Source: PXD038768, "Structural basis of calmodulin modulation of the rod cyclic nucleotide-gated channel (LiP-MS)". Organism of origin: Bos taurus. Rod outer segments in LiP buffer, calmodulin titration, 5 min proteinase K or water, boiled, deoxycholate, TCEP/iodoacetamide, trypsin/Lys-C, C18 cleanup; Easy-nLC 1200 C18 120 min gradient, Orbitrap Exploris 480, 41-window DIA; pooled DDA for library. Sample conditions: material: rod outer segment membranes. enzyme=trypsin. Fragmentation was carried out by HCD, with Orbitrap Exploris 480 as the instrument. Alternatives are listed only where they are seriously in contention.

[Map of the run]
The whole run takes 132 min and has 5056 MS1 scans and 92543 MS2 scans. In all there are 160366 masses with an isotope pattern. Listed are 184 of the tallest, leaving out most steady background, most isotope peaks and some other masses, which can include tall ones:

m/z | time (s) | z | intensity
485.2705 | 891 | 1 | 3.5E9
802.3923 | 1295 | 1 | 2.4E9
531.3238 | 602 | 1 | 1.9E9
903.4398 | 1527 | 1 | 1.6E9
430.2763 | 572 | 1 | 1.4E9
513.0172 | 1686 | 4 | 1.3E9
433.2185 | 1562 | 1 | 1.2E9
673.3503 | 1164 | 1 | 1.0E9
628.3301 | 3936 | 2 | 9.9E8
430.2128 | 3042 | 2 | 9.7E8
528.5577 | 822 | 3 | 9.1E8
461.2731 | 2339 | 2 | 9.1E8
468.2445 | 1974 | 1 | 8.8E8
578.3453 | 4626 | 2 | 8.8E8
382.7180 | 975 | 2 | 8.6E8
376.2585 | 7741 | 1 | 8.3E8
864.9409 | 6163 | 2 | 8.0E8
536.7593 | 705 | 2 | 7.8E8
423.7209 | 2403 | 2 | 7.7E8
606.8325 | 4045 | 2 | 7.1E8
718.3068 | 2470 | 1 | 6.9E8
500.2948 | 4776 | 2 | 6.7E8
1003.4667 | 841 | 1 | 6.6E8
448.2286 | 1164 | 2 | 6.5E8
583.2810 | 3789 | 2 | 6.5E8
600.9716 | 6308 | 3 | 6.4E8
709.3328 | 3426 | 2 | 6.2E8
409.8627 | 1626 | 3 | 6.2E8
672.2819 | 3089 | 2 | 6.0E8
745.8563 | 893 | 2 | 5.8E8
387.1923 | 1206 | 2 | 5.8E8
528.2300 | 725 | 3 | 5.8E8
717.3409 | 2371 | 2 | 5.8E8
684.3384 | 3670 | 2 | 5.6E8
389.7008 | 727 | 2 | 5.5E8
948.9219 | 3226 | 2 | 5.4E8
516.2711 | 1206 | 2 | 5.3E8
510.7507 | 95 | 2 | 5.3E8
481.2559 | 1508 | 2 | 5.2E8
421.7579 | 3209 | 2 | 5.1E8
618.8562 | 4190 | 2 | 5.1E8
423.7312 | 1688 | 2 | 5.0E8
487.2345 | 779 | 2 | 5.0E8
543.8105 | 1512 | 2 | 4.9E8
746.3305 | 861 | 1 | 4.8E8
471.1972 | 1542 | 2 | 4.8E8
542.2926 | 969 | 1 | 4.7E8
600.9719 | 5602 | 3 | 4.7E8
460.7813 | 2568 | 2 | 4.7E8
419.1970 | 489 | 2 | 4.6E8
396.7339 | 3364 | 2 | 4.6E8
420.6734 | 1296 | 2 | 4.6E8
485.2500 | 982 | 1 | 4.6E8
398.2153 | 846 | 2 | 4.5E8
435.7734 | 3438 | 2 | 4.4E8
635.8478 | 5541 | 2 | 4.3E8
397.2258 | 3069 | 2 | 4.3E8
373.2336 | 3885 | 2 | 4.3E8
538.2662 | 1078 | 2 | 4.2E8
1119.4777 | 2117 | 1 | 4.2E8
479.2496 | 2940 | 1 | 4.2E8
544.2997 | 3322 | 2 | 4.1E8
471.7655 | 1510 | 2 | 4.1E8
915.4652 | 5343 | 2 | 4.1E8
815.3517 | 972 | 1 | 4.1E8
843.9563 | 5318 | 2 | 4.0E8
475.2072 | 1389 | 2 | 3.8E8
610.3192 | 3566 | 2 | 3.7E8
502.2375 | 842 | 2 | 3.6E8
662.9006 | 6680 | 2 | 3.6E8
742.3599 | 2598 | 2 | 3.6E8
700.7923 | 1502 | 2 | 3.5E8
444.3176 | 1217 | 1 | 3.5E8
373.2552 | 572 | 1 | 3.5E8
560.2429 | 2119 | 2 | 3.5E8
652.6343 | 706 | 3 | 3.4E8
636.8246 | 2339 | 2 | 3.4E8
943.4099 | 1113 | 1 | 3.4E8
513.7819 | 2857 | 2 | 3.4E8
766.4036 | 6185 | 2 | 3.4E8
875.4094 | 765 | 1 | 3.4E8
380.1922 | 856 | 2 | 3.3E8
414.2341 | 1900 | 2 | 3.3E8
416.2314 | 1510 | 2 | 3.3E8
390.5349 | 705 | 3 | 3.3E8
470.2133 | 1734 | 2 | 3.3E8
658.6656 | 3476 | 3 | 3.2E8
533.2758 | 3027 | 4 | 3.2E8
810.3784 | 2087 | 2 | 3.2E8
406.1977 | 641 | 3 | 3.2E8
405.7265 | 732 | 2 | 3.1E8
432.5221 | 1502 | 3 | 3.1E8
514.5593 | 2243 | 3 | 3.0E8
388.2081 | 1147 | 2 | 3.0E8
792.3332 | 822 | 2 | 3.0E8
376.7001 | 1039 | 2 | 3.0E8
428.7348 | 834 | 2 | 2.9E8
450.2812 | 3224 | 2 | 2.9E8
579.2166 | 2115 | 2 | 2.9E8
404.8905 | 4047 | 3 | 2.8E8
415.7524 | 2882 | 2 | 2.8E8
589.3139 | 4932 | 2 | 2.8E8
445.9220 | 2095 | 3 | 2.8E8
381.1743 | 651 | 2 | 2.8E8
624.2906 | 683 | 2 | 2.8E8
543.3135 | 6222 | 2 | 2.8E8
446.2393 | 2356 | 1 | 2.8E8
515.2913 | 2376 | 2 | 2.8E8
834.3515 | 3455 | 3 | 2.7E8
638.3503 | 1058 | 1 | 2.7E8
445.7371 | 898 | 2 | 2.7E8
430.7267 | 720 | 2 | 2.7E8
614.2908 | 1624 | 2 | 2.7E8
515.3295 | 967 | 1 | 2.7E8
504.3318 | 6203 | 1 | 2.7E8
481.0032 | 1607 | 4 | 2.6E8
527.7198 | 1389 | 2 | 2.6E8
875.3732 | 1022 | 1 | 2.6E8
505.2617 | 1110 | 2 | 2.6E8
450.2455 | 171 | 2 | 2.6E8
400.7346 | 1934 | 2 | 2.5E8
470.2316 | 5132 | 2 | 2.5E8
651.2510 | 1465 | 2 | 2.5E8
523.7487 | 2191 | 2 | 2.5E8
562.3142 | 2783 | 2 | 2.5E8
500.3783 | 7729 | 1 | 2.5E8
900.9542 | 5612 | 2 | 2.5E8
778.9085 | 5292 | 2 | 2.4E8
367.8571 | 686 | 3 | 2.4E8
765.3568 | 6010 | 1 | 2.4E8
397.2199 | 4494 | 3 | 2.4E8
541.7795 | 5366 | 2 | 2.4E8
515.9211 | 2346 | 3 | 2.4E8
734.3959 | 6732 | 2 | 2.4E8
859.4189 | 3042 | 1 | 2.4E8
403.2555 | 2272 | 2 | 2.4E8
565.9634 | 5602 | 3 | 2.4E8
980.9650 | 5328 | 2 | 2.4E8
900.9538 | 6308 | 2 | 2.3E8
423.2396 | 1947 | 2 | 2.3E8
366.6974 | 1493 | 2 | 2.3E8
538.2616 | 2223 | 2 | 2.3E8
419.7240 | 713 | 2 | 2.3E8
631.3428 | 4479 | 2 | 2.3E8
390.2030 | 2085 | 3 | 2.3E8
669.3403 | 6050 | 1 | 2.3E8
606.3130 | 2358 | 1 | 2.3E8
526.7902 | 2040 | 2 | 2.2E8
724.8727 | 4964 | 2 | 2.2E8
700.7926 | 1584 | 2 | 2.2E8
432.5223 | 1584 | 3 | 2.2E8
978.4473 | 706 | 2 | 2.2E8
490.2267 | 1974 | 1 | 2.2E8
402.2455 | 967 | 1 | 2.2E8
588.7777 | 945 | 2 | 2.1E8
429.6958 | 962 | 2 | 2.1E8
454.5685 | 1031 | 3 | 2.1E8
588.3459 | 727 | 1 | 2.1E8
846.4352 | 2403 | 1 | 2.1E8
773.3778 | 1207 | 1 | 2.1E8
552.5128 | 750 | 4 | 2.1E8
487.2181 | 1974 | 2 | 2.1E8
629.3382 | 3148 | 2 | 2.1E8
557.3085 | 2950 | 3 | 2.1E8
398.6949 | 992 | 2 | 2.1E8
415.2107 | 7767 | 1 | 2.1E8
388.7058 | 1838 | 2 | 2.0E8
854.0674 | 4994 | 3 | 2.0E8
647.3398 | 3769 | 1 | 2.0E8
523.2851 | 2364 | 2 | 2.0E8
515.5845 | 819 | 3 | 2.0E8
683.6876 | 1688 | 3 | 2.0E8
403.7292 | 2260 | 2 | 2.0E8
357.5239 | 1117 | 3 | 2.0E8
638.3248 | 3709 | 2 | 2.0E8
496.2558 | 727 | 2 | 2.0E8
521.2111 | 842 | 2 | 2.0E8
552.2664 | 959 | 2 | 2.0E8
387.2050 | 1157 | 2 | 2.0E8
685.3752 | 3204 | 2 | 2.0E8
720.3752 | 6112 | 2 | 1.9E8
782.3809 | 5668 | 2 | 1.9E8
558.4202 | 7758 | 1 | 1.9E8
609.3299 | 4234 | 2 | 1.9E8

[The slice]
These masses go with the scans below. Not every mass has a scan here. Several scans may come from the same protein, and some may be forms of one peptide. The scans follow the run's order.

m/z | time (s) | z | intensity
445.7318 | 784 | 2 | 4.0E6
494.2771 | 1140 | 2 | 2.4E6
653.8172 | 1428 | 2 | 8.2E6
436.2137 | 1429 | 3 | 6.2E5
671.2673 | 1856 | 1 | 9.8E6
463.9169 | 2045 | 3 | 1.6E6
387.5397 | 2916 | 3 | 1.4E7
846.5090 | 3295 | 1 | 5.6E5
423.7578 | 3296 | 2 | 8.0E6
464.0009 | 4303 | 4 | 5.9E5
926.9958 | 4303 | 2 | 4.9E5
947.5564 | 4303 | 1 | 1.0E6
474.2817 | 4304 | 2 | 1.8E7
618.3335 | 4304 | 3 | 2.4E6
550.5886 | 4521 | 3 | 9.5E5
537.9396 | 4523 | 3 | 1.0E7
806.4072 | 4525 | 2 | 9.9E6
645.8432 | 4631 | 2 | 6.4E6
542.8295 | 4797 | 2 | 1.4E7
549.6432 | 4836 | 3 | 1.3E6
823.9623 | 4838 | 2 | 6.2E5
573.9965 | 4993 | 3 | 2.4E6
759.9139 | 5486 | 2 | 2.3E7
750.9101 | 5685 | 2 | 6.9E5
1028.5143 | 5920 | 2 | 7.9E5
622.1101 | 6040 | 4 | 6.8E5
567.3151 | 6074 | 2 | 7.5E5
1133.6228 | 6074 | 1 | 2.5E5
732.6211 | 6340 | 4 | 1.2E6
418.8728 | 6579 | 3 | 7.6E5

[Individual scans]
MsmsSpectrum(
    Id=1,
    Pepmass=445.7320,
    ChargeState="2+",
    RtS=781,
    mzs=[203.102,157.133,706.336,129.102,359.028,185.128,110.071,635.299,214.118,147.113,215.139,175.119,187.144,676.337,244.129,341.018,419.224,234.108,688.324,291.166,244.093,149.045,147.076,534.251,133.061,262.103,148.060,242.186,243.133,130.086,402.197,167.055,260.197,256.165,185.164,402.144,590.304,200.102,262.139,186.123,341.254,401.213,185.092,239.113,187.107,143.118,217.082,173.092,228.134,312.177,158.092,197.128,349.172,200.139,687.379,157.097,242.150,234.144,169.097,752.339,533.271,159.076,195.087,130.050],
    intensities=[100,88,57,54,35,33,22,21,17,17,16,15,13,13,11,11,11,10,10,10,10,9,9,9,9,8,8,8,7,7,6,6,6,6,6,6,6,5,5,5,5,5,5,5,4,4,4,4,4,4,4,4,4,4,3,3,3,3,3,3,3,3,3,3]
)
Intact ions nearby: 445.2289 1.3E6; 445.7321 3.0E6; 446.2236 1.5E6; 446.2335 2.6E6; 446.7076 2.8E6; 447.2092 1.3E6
Candidates, best first:
1) ALATDQGSK 99%
Ion assignments: 129.102 y1-H2O; 130.086 y1-NH3; 147.113 y1; 157.133 a2; 185.128 b2; 234.144 y2; 256.165 b3; 291.166 y3; 401.213 y4-H2O; 402.197 y4-NH3; 419.224 y4; 534.251 y5; 635.299 y6; 688.324 y7-H2O; 706.336 y7

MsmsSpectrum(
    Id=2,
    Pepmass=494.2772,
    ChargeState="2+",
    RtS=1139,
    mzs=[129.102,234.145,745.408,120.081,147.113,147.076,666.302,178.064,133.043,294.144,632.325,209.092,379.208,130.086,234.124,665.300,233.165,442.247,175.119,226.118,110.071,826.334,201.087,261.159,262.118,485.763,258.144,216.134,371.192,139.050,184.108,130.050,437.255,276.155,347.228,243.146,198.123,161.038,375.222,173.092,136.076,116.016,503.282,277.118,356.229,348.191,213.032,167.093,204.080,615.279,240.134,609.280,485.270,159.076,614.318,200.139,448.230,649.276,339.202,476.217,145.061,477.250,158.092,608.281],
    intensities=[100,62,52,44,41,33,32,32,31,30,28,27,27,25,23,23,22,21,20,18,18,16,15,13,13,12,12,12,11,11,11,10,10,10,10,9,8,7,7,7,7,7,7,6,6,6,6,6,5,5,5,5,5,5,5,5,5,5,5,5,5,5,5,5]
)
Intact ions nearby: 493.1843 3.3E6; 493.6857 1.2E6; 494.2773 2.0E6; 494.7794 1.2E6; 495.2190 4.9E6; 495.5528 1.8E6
Candidates, best first:
1) NKLEQVEK 99%
Ion assignments: 129.102 y1-H2O; 130.086 y1-NH3; 147.113 y1; 226.118 b2-NH3; 243.146 b2; 258.144 y2-H2O; 276.155 y2; 339.202 b3-NH3; 348.191 b6-NH3²⁺; 356.229 b3; 371.192 int. LEQ; 375.222 y3; 437.255 y7²⁺; 485.270 b4; 485.763 prec-NH3²⁺; 503.282 y4; 614.318 y5-H2O; 632.325 y5; 745.408 y6

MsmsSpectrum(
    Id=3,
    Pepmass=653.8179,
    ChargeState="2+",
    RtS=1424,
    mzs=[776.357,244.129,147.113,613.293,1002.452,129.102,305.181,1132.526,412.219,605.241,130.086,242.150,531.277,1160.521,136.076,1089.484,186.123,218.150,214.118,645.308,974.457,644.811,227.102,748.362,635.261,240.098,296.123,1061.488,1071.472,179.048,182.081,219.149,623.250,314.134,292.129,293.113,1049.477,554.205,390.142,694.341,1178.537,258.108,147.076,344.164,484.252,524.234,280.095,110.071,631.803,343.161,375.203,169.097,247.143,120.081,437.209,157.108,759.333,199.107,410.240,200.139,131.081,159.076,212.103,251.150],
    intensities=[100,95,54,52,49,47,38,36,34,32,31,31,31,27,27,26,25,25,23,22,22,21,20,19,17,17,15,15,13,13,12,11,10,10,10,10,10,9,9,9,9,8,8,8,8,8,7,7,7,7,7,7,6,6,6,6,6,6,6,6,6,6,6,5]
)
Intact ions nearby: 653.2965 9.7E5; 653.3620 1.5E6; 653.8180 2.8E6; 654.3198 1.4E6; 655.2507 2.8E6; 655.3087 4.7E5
Candidates, best first:
1) RTPEEYPESAK 99%
Ion assignments: 129.102 y1-H2O; 130.086 y1-NH3; 131.081 int. SA-CO; 136.076 imm Y; 147.113 y1; 159.076 int. SA; 199.107 int. TP; 200.139 y2-H2O; 218.150 y2; 227.102 int. PE; 293.113 int. EY; 296.123 int. PES-H2O; 305.181 y3; 314.134 int. PES; 437.209 b7²⁺; 484.252 b4; 531.277 y5; 613.293 b5; 644.811 prec-H2O²⁺; 645.308 prec-NH3²⁺; 694.341 y6; 748.362 a6; 759.333 b6-NH3; 776.357 b6; 974.457 a8; 1002.452 b8; 1049.477 y9; 1061.488 a9; 1071.472 b9-H2O; 1089.484 b9; 1132.526 a10; 1160.521 b10

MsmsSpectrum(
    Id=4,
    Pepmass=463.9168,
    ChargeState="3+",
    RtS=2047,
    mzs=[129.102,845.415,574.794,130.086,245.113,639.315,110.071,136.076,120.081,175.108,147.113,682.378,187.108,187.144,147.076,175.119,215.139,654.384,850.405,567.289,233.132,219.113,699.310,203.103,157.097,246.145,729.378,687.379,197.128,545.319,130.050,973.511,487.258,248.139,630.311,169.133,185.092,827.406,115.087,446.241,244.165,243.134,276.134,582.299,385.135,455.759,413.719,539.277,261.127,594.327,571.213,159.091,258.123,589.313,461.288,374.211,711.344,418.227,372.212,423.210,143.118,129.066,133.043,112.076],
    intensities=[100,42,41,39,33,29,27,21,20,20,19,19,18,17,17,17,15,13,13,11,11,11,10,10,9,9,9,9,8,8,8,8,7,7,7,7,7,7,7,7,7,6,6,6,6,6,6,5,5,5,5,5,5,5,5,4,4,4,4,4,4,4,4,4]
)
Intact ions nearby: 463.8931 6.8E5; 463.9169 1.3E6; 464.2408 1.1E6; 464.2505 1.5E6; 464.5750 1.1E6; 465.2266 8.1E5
Candidates, best first:
1) TTTIKPGDDWKK 85%
Ion assignments: 129.102 y1-H2O; 130.086 y1-NH3; 147.113 y1; 159.091 imm W; 175.108 a2; 185.092 b2-H2O; 203.103 b2; 385.135 int. PGDD; 423.210 y7²⁺; 461.288 y3; 487.258 y8²⁺; 571.213 int. PGDDW; 594.327 y10²⁺; 682.378 b7-NH3; 699.310 int. PGDDWK; 827.406 y7-H2O; 845.415 y7; 973.511 y8

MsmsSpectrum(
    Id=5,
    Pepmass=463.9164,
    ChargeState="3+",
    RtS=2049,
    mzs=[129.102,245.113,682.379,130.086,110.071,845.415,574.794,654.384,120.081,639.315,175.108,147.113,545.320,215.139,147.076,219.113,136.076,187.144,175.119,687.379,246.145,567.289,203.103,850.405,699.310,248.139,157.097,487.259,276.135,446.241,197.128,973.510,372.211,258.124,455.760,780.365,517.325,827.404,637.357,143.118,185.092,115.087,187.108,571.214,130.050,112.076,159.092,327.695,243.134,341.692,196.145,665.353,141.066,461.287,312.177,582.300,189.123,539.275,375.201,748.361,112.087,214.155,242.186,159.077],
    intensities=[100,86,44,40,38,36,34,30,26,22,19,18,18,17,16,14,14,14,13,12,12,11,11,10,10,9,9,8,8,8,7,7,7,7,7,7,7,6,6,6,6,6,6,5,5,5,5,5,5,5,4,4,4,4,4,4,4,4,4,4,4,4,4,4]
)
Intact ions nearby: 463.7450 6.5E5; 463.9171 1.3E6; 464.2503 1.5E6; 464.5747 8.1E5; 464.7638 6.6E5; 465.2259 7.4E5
The same precursor as scan 4 and at about the same time. Recurring here: that scan's b2, y1, y3, y7, y8 and y8²⁺.
Candidates, best first:
1) TTTIKPGDDWKK 99%
Ion assignments: 129.102 y1-H2O; 130.086 y1-NH3; 147.113 y1; 159.092 imm W; 175.108 a2; 185.092 b2-H2O; 203.103 b2; 341.692 b7-NH3²⁺; 461.287 y3; 487.259 y8²⁺; 571.214 int. PGDDW; 682.379 b7-NH3; 699.310 int. PGDDWK; 748.361 y6; 827.404 y7-H2O; 845.415 y7; 973.510 y8

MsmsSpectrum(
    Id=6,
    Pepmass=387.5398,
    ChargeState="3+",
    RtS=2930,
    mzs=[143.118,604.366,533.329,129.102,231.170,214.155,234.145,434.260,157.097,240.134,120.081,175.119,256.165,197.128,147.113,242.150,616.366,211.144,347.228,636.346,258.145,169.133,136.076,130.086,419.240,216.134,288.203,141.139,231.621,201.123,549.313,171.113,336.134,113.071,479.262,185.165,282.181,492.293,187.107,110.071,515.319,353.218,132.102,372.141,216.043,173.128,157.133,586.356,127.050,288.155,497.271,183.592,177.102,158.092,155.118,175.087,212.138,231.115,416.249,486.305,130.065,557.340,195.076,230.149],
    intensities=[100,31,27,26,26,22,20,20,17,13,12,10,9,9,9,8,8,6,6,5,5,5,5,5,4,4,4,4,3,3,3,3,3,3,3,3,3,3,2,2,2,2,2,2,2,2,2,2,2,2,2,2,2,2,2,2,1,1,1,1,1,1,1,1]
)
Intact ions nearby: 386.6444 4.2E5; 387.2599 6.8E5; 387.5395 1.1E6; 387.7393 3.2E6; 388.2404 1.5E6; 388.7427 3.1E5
Candidates, best first: not identified

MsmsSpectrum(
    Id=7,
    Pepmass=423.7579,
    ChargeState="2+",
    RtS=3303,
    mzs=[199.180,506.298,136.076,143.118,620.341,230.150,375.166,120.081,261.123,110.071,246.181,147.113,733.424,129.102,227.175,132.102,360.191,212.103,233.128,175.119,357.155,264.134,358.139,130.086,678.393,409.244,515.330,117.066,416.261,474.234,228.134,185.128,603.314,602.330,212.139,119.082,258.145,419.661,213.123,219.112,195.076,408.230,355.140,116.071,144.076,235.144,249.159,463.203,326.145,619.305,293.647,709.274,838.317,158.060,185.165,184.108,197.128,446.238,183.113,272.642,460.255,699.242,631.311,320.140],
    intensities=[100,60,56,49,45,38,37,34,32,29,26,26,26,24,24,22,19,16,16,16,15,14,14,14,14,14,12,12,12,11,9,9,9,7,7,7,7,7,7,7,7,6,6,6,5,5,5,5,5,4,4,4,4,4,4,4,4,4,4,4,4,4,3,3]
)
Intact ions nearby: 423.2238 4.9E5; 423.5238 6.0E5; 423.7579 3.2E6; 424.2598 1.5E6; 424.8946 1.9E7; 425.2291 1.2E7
Candidates, best first:
1) LLNPYVK 99%
Ion assignments: 129.102 y1-H2O; 130.086 y1-NH3; 136.076 imm Y; 147.113 y1; 199.180 a2; 227.175 b2; 246.181 y2; 360.191 int. PYV; 375.166 int. NPY; 409.244 y3; 474.234 int. NPYV; 506.298 y4; 603.314 y5-NH3; 620.341 y5; 733.424 y6

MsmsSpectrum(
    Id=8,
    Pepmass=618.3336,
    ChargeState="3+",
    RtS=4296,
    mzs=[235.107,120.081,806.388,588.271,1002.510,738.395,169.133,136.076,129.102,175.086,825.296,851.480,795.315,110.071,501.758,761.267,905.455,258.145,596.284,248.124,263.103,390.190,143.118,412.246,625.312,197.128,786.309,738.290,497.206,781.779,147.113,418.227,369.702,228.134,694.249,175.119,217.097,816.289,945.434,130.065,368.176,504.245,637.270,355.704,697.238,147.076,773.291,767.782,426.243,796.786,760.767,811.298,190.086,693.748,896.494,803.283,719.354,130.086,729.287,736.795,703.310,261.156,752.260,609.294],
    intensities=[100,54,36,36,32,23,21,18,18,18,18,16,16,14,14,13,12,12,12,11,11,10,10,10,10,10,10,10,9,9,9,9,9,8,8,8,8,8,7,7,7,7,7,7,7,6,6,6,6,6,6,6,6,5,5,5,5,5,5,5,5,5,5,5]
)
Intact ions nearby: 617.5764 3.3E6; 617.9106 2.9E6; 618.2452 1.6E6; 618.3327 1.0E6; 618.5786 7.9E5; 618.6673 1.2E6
Candidates, best first:
1) LKDHMLIPVSNSELEK 90%
Ion assignments: 110.071 imm H; 129.102 y1-H2O; 130.086 y1-NH3; 147.113 y1; 258.145 y2-H2O; 369.702 b6²⁺; 426.243 b7²⁺; 501.758 y9²⁺; 625.312 b5; 719.354 y6; 738.395 b6; 806.388 y7; 851.480 b7; 905.455 y8; 1002.510 y9

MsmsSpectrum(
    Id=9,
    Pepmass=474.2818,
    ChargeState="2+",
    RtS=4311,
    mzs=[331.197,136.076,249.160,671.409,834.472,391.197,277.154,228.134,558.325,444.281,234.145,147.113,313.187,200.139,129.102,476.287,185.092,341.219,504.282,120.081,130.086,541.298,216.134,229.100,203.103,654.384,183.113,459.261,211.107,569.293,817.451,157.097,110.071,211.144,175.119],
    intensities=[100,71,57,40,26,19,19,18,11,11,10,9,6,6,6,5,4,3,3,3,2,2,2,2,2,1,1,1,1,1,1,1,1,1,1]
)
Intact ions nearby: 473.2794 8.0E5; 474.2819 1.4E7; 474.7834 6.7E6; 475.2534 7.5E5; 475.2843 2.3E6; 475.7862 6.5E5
Candidates, best first:
1) IYLNIPSK 99%
Ion assignments: 129.102 y1-H2O; 130.086 y1-NH3; 136.076 imm Y; 147.113 y1; 157.097 int. PS-CO; 185.092 int. PS; 200.139 int. LN-CO; 211.144 int. IP; 216.134 y2-H2O; 228.134 int. LN; 234.145 y2; 249.160 a2; 277.154 b2; 313.187 y3-H2O; 331.197 y3; 341.219 int. LNI; 391.197 int. YLN; 444.281 y4; 476.287 a4; 504.282 b4; 541.298 y5-NH3; 558.325 y5; 654.384 y6-NH3; 671.409 y6; 817.451 y7-NH3; 834.472 y7

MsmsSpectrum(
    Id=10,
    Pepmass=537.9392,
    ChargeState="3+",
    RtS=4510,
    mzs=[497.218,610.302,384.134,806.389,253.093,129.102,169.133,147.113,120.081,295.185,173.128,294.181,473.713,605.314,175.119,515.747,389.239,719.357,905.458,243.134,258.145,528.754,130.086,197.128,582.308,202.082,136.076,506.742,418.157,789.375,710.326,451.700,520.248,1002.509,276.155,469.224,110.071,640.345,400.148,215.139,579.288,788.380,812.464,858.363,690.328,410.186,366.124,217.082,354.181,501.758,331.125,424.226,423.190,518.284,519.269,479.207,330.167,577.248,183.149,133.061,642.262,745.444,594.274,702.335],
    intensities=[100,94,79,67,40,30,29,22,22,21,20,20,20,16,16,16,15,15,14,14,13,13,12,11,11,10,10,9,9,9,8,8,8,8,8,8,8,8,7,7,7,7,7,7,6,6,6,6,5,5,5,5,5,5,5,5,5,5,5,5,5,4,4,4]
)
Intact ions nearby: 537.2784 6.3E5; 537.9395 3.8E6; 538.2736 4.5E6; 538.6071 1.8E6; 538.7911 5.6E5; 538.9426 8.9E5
Against scan 8, the neutral mass is about 241.18 Da lighter. Shared peaks include scan 8's y1, y6, y7, y8, y9 and y9²⁺. Shifted by that mass: scan 8's b5 to 384.134 (b3 here), b6 to 497.218 (b4 here), b7 to 610.302 (b5 here).
Candidates, best first:
1) DHMLIPVSNSELEK 99%
Ion assignments: 110.071 imm H; 129.102 y1-H2O; 130.086 y1-NH3; 147.113 y1; 169.133 int. PV-CO; 197.128 int. PV; 202.082 int. SN; 215.139 int. EL-CO; 217.082 int. SE; 243.134 int. EL; 253.093 b2; 258.145 y2-H2O; 276.155 y2; 330.167 int. SEL; 331.125 int. NSE; 354.181 b6²⁺; 366.124 b3-H2O; 384.134 b3; 389.239 y3; 418.157 int. SNSE; 469.224 a4; 479.207 b4-H2O; 497.218 b4; 501.758 y9²⁺; 518.284 y4; 582.308 a5; 605.314 y5; 610.302 b5; 702.335 y6-NH3; 719.357 y6; 788.380 y7-H2O; 806.389 y7; 905.458 y8; 1002.509 y9

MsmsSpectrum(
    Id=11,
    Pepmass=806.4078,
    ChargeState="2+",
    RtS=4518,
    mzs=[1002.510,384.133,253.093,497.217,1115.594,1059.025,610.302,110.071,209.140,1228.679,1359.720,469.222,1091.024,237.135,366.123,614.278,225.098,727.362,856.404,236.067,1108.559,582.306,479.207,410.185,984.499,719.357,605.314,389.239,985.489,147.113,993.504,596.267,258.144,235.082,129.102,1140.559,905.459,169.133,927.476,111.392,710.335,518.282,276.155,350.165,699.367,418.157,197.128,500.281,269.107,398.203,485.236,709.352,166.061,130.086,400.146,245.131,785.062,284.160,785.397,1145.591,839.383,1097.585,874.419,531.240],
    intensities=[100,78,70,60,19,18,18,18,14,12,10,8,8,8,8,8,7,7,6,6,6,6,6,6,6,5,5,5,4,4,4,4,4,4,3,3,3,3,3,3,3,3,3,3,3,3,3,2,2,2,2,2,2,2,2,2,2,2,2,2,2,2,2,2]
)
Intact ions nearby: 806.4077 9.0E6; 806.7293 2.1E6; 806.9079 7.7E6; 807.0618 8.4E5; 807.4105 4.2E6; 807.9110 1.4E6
The same neutral mass as scan 10, in a different charge state and at about the same time. The peaks in common include scan 10's y1, y2, y3, y4, y5, y6, y8 and y9.
Candidates, best first:
1) DHMLIPVSNSELEK 99%
Ion assignments: 110.071 imm H; 129.102 y1-H2O; 130.086 y1-NH3; 147.113 y1; 169.133 int. PV-CO; 197.128 int. PV; 225.098 a2; 235.082 b2-H2O; 245.131 int. ML; 253.093 b2; 258.144 y2-H2O; 269.107 int. HM; 276.155 y2; 284.160 int. PVS; 366.123 b3-H2O; 384.133 b3; 389.239 y3; 398.203 int. PVSN; 418.157 int. SNSE; 469.222 a4; 479.207 b4-H2O; 485.236 int. PVSNS; 497.217 b4; 518.282 y4; 582.306 a5; 605.314 y5; 610.302 b5; 614.278 int. PVSNSE; 719.357 y6; 905.459 y8; 984.499 y9-H2O; 985.489 y9-NH3; 1002.510 y9; 1097.585 y10-H2O; 1115.594 y10; 1228.679 y11; 1359.720 y12

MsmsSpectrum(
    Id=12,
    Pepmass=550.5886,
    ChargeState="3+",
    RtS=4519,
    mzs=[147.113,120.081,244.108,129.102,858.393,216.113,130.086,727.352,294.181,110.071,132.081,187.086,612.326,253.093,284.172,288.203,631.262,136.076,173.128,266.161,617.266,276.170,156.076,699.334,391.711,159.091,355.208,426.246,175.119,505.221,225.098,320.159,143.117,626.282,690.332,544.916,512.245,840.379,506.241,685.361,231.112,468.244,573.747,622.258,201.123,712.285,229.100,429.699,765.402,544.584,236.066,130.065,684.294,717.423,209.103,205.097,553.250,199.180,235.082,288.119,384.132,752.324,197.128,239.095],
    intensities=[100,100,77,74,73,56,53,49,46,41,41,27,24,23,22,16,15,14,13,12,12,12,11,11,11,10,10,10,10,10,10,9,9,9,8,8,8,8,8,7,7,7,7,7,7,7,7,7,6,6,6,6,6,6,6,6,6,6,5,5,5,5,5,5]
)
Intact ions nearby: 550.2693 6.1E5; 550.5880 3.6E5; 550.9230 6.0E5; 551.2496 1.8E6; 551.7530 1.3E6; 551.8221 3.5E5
Candidates, best first: no reliable match

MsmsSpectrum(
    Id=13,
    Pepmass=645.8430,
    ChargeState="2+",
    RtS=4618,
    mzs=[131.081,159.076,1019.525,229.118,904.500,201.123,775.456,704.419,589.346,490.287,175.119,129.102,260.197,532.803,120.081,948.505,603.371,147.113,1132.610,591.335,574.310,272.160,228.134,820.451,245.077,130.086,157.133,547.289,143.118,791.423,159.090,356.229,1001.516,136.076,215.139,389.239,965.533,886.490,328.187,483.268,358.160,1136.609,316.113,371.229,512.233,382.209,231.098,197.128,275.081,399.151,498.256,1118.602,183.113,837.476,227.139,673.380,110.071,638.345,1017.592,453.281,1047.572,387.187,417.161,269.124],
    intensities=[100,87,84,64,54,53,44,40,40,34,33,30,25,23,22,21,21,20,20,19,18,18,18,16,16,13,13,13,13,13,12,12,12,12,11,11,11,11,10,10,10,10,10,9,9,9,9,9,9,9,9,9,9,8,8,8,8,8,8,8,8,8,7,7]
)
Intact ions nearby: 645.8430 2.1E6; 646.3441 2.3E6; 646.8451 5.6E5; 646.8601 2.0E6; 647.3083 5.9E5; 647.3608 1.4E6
Candidates, best first:
1) SALDEATLTELK 99%
Ion assignments: 129.102 y1-H2O; 130.086 y1-NH3; 131.081 a2; 147.113 y1; 159.076 b2; 197.128 int. TL-H2O; 201.123 int. LD-CO; 215.139 int. TL; 229.118 int. LD; 231.098 int. TE; 245.077 int. DE; 260.197 y2; 272.160 b3; 316.113 int. DEA; 358.160 int. LDE; 371.229 y3-H2O; 387.187 b4; 389.239 y3; 417.161 int. DEAT; 490.287 y4; 603.371 y5; 704.419 y6; 775.456 y7; 886.490 y8-H2O; 904.500 y8; 1001.516 y9-H2O; 1019.525 y9; 1132.610 y10

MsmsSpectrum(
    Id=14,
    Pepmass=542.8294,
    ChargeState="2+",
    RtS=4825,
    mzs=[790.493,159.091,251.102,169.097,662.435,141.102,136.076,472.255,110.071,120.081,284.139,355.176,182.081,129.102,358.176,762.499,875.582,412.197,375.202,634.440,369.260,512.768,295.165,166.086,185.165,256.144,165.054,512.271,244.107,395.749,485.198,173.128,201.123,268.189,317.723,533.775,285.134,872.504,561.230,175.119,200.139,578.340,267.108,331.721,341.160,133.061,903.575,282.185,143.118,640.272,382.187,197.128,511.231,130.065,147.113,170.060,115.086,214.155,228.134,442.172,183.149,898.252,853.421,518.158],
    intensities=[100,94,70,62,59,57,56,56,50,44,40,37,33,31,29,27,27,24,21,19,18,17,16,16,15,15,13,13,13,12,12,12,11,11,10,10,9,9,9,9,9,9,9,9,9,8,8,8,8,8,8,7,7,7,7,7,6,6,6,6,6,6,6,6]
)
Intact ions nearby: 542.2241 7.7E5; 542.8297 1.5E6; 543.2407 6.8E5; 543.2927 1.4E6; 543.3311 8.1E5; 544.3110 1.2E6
Candidates, best first:
1) LVRPPVQIY 99%
Ion assignments: 136.076 imm Y; 182.081 y1; 185.165 a2; 282.185 b5²⁺; 295.165 y2; 331.721 b6²⁺; 369.260 b3; 395.749 b7²⁺; 634.440 a6; 662.435 b6; 762.499 a7; 790.493 b7; 872.504 y7; 875.582 a8; 903.575 b8

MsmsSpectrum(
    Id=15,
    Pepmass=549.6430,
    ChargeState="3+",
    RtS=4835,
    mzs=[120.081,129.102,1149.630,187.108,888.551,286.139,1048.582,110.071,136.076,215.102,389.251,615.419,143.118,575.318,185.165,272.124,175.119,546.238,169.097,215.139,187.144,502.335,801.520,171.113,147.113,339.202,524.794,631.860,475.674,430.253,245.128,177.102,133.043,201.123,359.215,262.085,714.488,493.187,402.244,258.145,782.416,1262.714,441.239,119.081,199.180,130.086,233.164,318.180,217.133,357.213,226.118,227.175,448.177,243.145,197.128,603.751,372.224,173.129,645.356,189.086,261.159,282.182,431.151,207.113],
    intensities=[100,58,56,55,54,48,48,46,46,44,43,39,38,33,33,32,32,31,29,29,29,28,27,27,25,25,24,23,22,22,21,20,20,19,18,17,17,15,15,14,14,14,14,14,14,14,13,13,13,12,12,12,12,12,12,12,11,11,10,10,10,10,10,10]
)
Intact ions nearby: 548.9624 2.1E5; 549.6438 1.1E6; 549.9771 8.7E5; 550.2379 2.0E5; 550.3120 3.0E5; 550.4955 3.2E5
Candidates, best first:
1) VDGLLTC(+57.02)SSVLINKK 99%
Ion assignments: 129.102 y1-H2O; 130.086 y1-NH3; 133.043 imm C(cam); 147.113 y1; 187.108 a2; 215.102 b2; 272.124 b3; 286.139 int. DGL; 372.224 y3-NH3; 389.251 y3; 502.335 y4; 524.794 y9²⁺; 575.318 y10²⁺; 615.419 y5; 631.860 y11²⁺; 714.488 y6; 801.520 y7; 888.551 y8; 1048.582 y9; 1149.630 y10; 1262.714 y11

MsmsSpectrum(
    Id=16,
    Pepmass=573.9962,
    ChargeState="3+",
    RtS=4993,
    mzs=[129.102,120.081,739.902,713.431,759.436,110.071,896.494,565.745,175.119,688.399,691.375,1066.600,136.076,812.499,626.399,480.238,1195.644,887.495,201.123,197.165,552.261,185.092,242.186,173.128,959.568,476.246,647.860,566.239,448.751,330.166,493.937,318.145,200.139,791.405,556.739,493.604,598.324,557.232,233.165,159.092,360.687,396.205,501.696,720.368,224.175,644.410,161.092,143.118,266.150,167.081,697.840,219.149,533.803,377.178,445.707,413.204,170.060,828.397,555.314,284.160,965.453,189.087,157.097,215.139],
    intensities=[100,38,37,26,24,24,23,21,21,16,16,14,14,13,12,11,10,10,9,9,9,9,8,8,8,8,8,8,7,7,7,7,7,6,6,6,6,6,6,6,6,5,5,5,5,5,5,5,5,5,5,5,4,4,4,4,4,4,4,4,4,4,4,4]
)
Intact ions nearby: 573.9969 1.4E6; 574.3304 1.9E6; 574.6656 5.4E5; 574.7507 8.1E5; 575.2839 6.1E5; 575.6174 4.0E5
Candidates, best first:
1) KLPSVEGLHAIVVSDR 99%
Ion assignments: 110.071 imm H; 175.119 y1; 224.175 b2-H2O; 242.186 b2; 266.150 int. PSV-H2O; 284.160 int. PSV; 377.178 y3; 413.204 int. PSVE; 448.751 y8²⁺; 476.246 y4; 493.604 y14³⁺; 493.937 y14³⁺ M+1; 533.803 y10²⁺; 598.324 y11²⁺; 647.860 y12²⁺; 688.399 y6; 691.375 y13²⁺; 739.902 y14²⁺; 759.436 y7; 896.494 y8; 1066.600 y10; 1195.644 y11

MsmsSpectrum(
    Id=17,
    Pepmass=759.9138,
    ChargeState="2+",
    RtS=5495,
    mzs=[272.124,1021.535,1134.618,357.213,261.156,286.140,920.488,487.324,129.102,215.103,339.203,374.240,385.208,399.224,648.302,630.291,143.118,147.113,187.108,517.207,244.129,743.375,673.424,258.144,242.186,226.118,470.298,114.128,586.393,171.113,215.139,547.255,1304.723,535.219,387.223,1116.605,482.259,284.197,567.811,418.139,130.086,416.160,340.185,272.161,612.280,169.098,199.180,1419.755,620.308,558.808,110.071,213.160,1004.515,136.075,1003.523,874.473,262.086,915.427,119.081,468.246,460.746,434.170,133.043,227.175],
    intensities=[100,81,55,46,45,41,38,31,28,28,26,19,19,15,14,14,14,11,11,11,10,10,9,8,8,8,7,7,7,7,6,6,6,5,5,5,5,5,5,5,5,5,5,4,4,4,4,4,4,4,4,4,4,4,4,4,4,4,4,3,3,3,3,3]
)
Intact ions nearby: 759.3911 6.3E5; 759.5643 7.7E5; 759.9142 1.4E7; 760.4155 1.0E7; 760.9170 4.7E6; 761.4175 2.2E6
Compared with scan 15, this peptide measures about 128.09 Da lighter. The peaks in common include that scan's b2, b3 and y1. Moved by the same mass: that scan's y3 to 261.156 (y2 here), y4 to 374.240 (y3 here), y5 to 487.324 (y4 here), y6 to 586.393 (y5 here), y7 to 673.424 (y6 here).
Candidates, best first:
1) VDGLLTC(+57.02)SSVLINK 99%
Ion assignments: 129.102 y1-H2O; 130.086 y1-NH3; 133.043 imm C(cam); 143.118 int. GL-CO; 147.113 y1; 171.113 int. GL; 187.108 a2; 199.180 int. LL-CO; 213.160 int. VL; 215.103 b2; 215.139 int. LT; 227.175 int. LL; 244.129 a3; 261.156 y2; 262.086 int. TC(+57.02); 272.124 b3; 284.197 int. GLL; 286.140 int. DGL; 357.213 y3-NH3; 374.240 y3; 385.208 b4; 387.223 int. SSVL; 399.224 int. DGLL; 434.170 int. C(+57.02)SSV; 460.746 y8²⁺; 470.298 y4-NH3; 487.324 y4; 558.808 y10-H2O²⁺; 567.811 y10²⁺; 586.393 y5; 673.424 y6; 915.427 b9-H2O; 920.488 y8; 1003.523 y9-H2O; 1004.515 y9-NH3; 1021.535 y9; 1116.605 y10-H2O; 1134.618 y10; 1304.723 y12; 1419.755 y13

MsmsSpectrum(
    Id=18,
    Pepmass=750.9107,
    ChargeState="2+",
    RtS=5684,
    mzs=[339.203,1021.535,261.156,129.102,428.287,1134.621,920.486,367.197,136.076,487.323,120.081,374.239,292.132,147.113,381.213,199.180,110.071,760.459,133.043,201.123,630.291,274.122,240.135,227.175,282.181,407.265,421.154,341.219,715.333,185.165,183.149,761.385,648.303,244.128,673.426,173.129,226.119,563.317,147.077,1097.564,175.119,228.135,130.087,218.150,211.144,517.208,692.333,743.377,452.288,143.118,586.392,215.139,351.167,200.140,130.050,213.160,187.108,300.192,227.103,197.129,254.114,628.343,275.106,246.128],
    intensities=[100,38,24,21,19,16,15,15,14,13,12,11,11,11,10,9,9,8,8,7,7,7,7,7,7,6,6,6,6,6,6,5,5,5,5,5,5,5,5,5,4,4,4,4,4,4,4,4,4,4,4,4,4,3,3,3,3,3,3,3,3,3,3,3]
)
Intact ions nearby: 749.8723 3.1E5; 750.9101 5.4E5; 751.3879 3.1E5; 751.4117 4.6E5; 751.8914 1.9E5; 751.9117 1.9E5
Compared with scan 17, this peptide measures about 18.01 Da lighter. The peaks in common include scan 17's y2, y3, y4, y5, y6, y8, y9 and y10. Shifted by that mass: scan 17's b3 to 254.114, b4 to 367.197.
Candidates, best first:
1) VD(-18.01)GLLTC(+57.02)SSVLINK 85%
Ion assignments: 129.102 y1-H2O; 130.087 y1-NH3; 133.043 imm C(cam); 147.113 y1; 226.119 a3; 244.128 y2-NH3; 254.114 b3; 261.156 y2; 282.181 int. SVL-H2O; 300.192 int. SVL; 339.203 a4; 341.219 int. LIN; 367.197 b4; 374.239 y3; 381.213 int. D(-18.01)GLL; 487.323 y4; 563.317 b6-H2O; 586.392 y5; 673.426 y6; 760.459 y7; 920.486 y8; 1021.535 y9; 1134.621 y10

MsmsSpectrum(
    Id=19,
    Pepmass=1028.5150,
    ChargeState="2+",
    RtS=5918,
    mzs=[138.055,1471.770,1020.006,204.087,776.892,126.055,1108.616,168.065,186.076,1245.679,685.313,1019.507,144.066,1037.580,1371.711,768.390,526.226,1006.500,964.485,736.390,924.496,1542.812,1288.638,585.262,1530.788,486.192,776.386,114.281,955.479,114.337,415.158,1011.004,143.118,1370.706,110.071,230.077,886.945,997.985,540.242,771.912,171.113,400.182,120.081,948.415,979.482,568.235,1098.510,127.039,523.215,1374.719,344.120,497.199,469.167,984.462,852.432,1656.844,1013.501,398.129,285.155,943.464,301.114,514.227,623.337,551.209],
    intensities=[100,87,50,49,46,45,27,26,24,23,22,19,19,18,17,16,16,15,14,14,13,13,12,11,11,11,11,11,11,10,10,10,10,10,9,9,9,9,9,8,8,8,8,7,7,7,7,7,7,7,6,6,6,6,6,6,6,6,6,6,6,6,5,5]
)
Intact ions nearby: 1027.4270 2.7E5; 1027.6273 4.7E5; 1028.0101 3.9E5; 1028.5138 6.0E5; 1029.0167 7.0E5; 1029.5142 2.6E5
Candidates, best first:
1) VANDNAPEHALRPGFLSTF 99%
Ion assignments: 110.071 imm H; 120.081 imm F; 143.118 a2; 171.113 b2; 230.077 int. ND; 285.155 b3; 301.114 int. AND; 344.120 int. NDN; 400.182 b4; 415.158 int. ANDN; 497.199 b5-NH3; 514.227 b5; 568.235 b6-NH3; 585.262 b6; 623.337 y11²⁺; 736.390 y13²⁺; 768.390 y7; 771.912 y14²⁺; 886.945 b17-NH3²⁺; 924.496 y8; 943.464 y17²⁺; 948.415 b9; 1019.507 prec-H2O²⁺; 1020.006 prec-NH3²⁺; 1037.580 y9; 1108.616 y10; 1245.679 y11; 1288.638 b12; 1374.719 y12; 1471.770 y13; 1542.812 y14; 1656.844 y15

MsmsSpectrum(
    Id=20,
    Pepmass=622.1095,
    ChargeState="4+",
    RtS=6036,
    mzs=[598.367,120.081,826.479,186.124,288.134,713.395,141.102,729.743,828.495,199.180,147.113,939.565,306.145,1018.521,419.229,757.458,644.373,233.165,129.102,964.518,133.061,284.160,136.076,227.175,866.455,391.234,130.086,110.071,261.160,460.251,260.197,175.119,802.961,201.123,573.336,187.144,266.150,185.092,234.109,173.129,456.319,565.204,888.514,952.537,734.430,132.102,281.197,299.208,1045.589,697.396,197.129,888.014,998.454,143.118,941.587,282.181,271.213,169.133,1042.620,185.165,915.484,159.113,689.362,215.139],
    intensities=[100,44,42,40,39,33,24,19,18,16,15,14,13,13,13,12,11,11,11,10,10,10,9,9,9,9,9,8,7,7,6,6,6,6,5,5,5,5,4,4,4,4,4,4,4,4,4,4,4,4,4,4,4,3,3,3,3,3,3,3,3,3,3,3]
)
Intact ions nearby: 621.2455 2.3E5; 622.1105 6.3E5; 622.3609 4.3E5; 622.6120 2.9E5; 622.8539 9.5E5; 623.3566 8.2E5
Candidates, best first:
1) K(+57.02)LPSVEGLHAIVVSDRDGVPVIK 45%
2) (+57.02)-KLPSVEGLHAIVVSDRDGVPVIK 45%
Ion assignments, taking the likeliest candidate: 110.071 imm H; 129.102 y1-H2O; 130.086 y1-NH3; 141.102 b2-H2O²⁺; 147.113 y1; 260.197 y2; 271.213 a2; 281.197 b2-H2O; 282.181 b2-NH3; 299.208 b2; 456.319 y4; 573.336 y16³⁺; 697.396 y20³⁺; 729.743 y21³⁺; 734.430 y14²⁺; 802.961 y15²⁺; 888.014 y17²⁺; 888.514 y17²⁺ M+1; 952.537 y18²⁺; 1045.589 y20²⁺

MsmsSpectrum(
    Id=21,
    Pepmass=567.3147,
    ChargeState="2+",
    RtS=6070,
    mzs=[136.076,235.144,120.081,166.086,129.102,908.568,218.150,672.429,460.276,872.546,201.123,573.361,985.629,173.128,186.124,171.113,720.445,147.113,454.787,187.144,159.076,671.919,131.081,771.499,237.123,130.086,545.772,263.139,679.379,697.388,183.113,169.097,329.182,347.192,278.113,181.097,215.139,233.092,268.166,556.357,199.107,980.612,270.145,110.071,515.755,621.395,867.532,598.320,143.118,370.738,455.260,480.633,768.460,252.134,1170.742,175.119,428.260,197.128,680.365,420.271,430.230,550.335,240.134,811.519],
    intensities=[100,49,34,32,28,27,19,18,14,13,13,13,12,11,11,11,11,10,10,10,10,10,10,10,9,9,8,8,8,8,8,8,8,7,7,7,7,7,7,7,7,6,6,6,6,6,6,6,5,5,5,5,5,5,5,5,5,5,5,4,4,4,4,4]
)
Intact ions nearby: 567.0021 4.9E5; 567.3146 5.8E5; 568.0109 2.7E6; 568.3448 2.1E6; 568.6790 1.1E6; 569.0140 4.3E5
Candidates, best first:
1) LTNTPAVISAF 99%
Ion assignments: 120.081 imm F; 166.086 y1; 187.144 a2; 197.128 b2-H2O; 215.139 b2; 237.123 y2; 329.182 b3; 430.230 b4; 598.320 b6; 679.379 b7-H2O; 680.365 b7-NH3; 697.388 b7

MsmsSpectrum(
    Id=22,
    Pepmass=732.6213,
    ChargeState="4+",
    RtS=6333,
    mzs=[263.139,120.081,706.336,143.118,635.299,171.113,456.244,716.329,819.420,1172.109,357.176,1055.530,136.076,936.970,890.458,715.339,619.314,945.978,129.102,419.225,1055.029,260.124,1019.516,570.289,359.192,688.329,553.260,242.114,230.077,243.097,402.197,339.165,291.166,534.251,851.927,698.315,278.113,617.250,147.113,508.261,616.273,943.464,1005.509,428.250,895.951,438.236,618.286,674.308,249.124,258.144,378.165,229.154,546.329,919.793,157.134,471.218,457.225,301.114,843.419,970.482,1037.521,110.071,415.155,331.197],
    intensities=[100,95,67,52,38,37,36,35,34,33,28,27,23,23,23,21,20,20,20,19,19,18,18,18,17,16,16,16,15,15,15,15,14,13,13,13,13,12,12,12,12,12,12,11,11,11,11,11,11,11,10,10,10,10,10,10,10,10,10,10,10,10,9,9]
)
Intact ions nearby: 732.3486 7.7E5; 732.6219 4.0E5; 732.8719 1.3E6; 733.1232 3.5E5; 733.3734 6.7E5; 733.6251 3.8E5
Against scan 1, this peptide measures about 2037.01 Da heavier. Recurring here: that scan's y1, y3, y4, y5, y6 and y7.
Candidates, best first:
1) VANDNAPEHALRPGFLSTFALATDQGSK 99%
Ion assignments: 110.071 imm H; 120.081 imm F; 129.102 y1-H2O; 143.118 a2; 147.113 y1; 171.113 b2; 230.077 int. ND; 249.124 int. TF; 291.166 y3; 301.114 int. AND; 402.197 y4-NH3; 415.155 int. ANDN; 419.225 y4; 534.251 y5; 635.299 y6; 688.329 y7-H2O; 706.336 y7; 819.420 y8; 890.458 y9; 919.793 y26³⁺; 936.970 b18-H2O²⁺; 943.464 y27³⁺; 945.978 b18²⁺; 1019.516 b19²⁺; 1037.521 y10; 1055.029 b20²⁺; 1055.530 b20²⁺ M+1; 1172.109 y22²⁺

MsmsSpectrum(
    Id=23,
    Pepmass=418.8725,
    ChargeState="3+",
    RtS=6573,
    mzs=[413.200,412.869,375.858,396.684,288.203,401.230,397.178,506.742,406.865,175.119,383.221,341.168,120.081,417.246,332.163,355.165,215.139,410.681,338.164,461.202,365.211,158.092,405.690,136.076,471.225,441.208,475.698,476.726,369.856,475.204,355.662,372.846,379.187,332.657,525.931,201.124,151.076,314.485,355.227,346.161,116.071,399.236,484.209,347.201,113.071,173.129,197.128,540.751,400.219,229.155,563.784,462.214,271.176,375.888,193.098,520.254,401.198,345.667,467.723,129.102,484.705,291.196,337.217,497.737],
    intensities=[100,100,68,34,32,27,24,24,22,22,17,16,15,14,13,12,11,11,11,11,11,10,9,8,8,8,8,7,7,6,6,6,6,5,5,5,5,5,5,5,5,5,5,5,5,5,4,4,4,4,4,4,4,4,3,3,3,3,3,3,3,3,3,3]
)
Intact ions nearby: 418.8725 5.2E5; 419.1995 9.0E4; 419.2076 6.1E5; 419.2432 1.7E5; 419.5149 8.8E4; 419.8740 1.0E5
Candidates, best first:
1) ELAPLFEELR with a calcium ion in place of two protons (+37.947 Da); the site is not settled 90%
Ion assignments: 120.081 imm F; 158.092 y1-NH3; 175.119 y1; 215.139 a2; 271.176 y2-NH3; 288.203 y2; 314.485 y7³⁺; 338.164 y8³⁺; 375.858 y9³⁺; 399.236 y3-H2O; 400.219 y3-NH3; 412.869 prec-H2O³⁺; 413.200 prec-NH3³⁺; 417.246 y3; 462.214 y7-H2O²⁺; 471.225 y7²⁺; 497.737 y8-H2O²⁺; 506.742 y8²⁺

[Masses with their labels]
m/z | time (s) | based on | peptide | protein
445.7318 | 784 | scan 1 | ALATDQGSK | LAMTOR3
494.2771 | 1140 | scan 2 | NKLEQVEK | ATP5PO
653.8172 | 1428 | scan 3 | RTPEEYPESAK | DDAH1
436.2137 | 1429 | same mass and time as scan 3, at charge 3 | RTPEEYPESAK | DDAH1
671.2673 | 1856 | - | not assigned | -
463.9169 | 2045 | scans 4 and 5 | TTTIKPGDDWKK | DDX6
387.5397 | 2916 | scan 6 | not assigned | -
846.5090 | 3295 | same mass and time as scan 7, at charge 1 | LLNPYVK | ATP5PO
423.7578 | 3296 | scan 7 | LLNPYVK | ATP5PO
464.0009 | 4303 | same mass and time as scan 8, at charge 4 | LKDHMLIPVSNSELEK | DDAH1
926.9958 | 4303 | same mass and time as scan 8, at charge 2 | LKDHMLIPVSNSELEK | DDAH1
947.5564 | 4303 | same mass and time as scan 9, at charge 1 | IYLNIPSK | DDAH1
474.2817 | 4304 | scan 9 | IYLNIPSK | DDAH1
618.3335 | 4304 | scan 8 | LKDHMLIPVSNSELEK | DDAH1
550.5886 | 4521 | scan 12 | not assigned | -
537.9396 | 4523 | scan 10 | DHMLIPVSNSELEK | DDAH1
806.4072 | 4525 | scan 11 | DHMLIPVSNSELEK | DDAH1
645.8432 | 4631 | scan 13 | SALDEATLTELK | ATP5PO
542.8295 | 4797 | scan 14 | LVRPPVQIY | ATP5PO
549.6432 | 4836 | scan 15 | VDGLLTC(+57.02)SSVLINKK | DDAH1
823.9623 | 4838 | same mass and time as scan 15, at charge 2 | VDGLLTC(+57.02)SSVLINKK | DDAH1
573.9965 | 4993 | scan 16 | KLPSVEGLHAIVVSDR | LAMTOR3
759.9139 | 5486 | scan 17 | VDGLLTC(+57.02)SSVLINK | DDAH1
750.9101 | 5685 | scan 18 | VD(-18.01)GLLTC(+57.02)SSVLINK | DDAH1
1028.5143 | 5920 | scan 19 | VANDNAPEHALRPGFLSTF | LAMTOR3
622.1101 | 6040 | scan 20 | K(+57.02)LPSVEGLHAIVVSDRDGVPVIK (site uncertain) | LAMTOR3
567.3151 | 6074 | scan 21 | LTNTPAVISAF | ATP5PO
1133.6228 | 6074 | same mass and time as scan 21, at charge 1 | LTNTPAVISAF | ATP5PO
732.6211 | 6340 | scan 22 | VANDNAPEHALRPGFLSTFALATDQGSK | LAMTOR3
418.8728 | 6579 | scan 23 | ELAPLFEELR + a calcium ion in place of two protons (+37.947 Da) (site open) | LAMTOR3

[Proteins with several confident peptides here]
- Scans 1, 16, 19, 20, 22 and 23: 6 peptides of Ragulator complex protein LAMTOR3 (LAMTOR3, Q17QQ1). These scans cover residues 12-62 and 109-118 of its 124 residues.
- Scans 2, 7, 13, 14 and 21: 5 peptides of ATP synthase peripheral stalk subunit OSCP, mitochondrial (ATP5PO, P13621). These scans cover residues 27-35, 53-60, 78-84, 118-128 and 147-158 of its 213 residues.
- Scans 3, 8, 9, 10, 11, 15, 17 and 18: 6 peptides of N(G),N(G)-dimethylarginine dimethylaminohydrolase 1 (DDAH1, P56965). These scans cover residues 223-230, 237-247 and 252-282 of its 285 residues.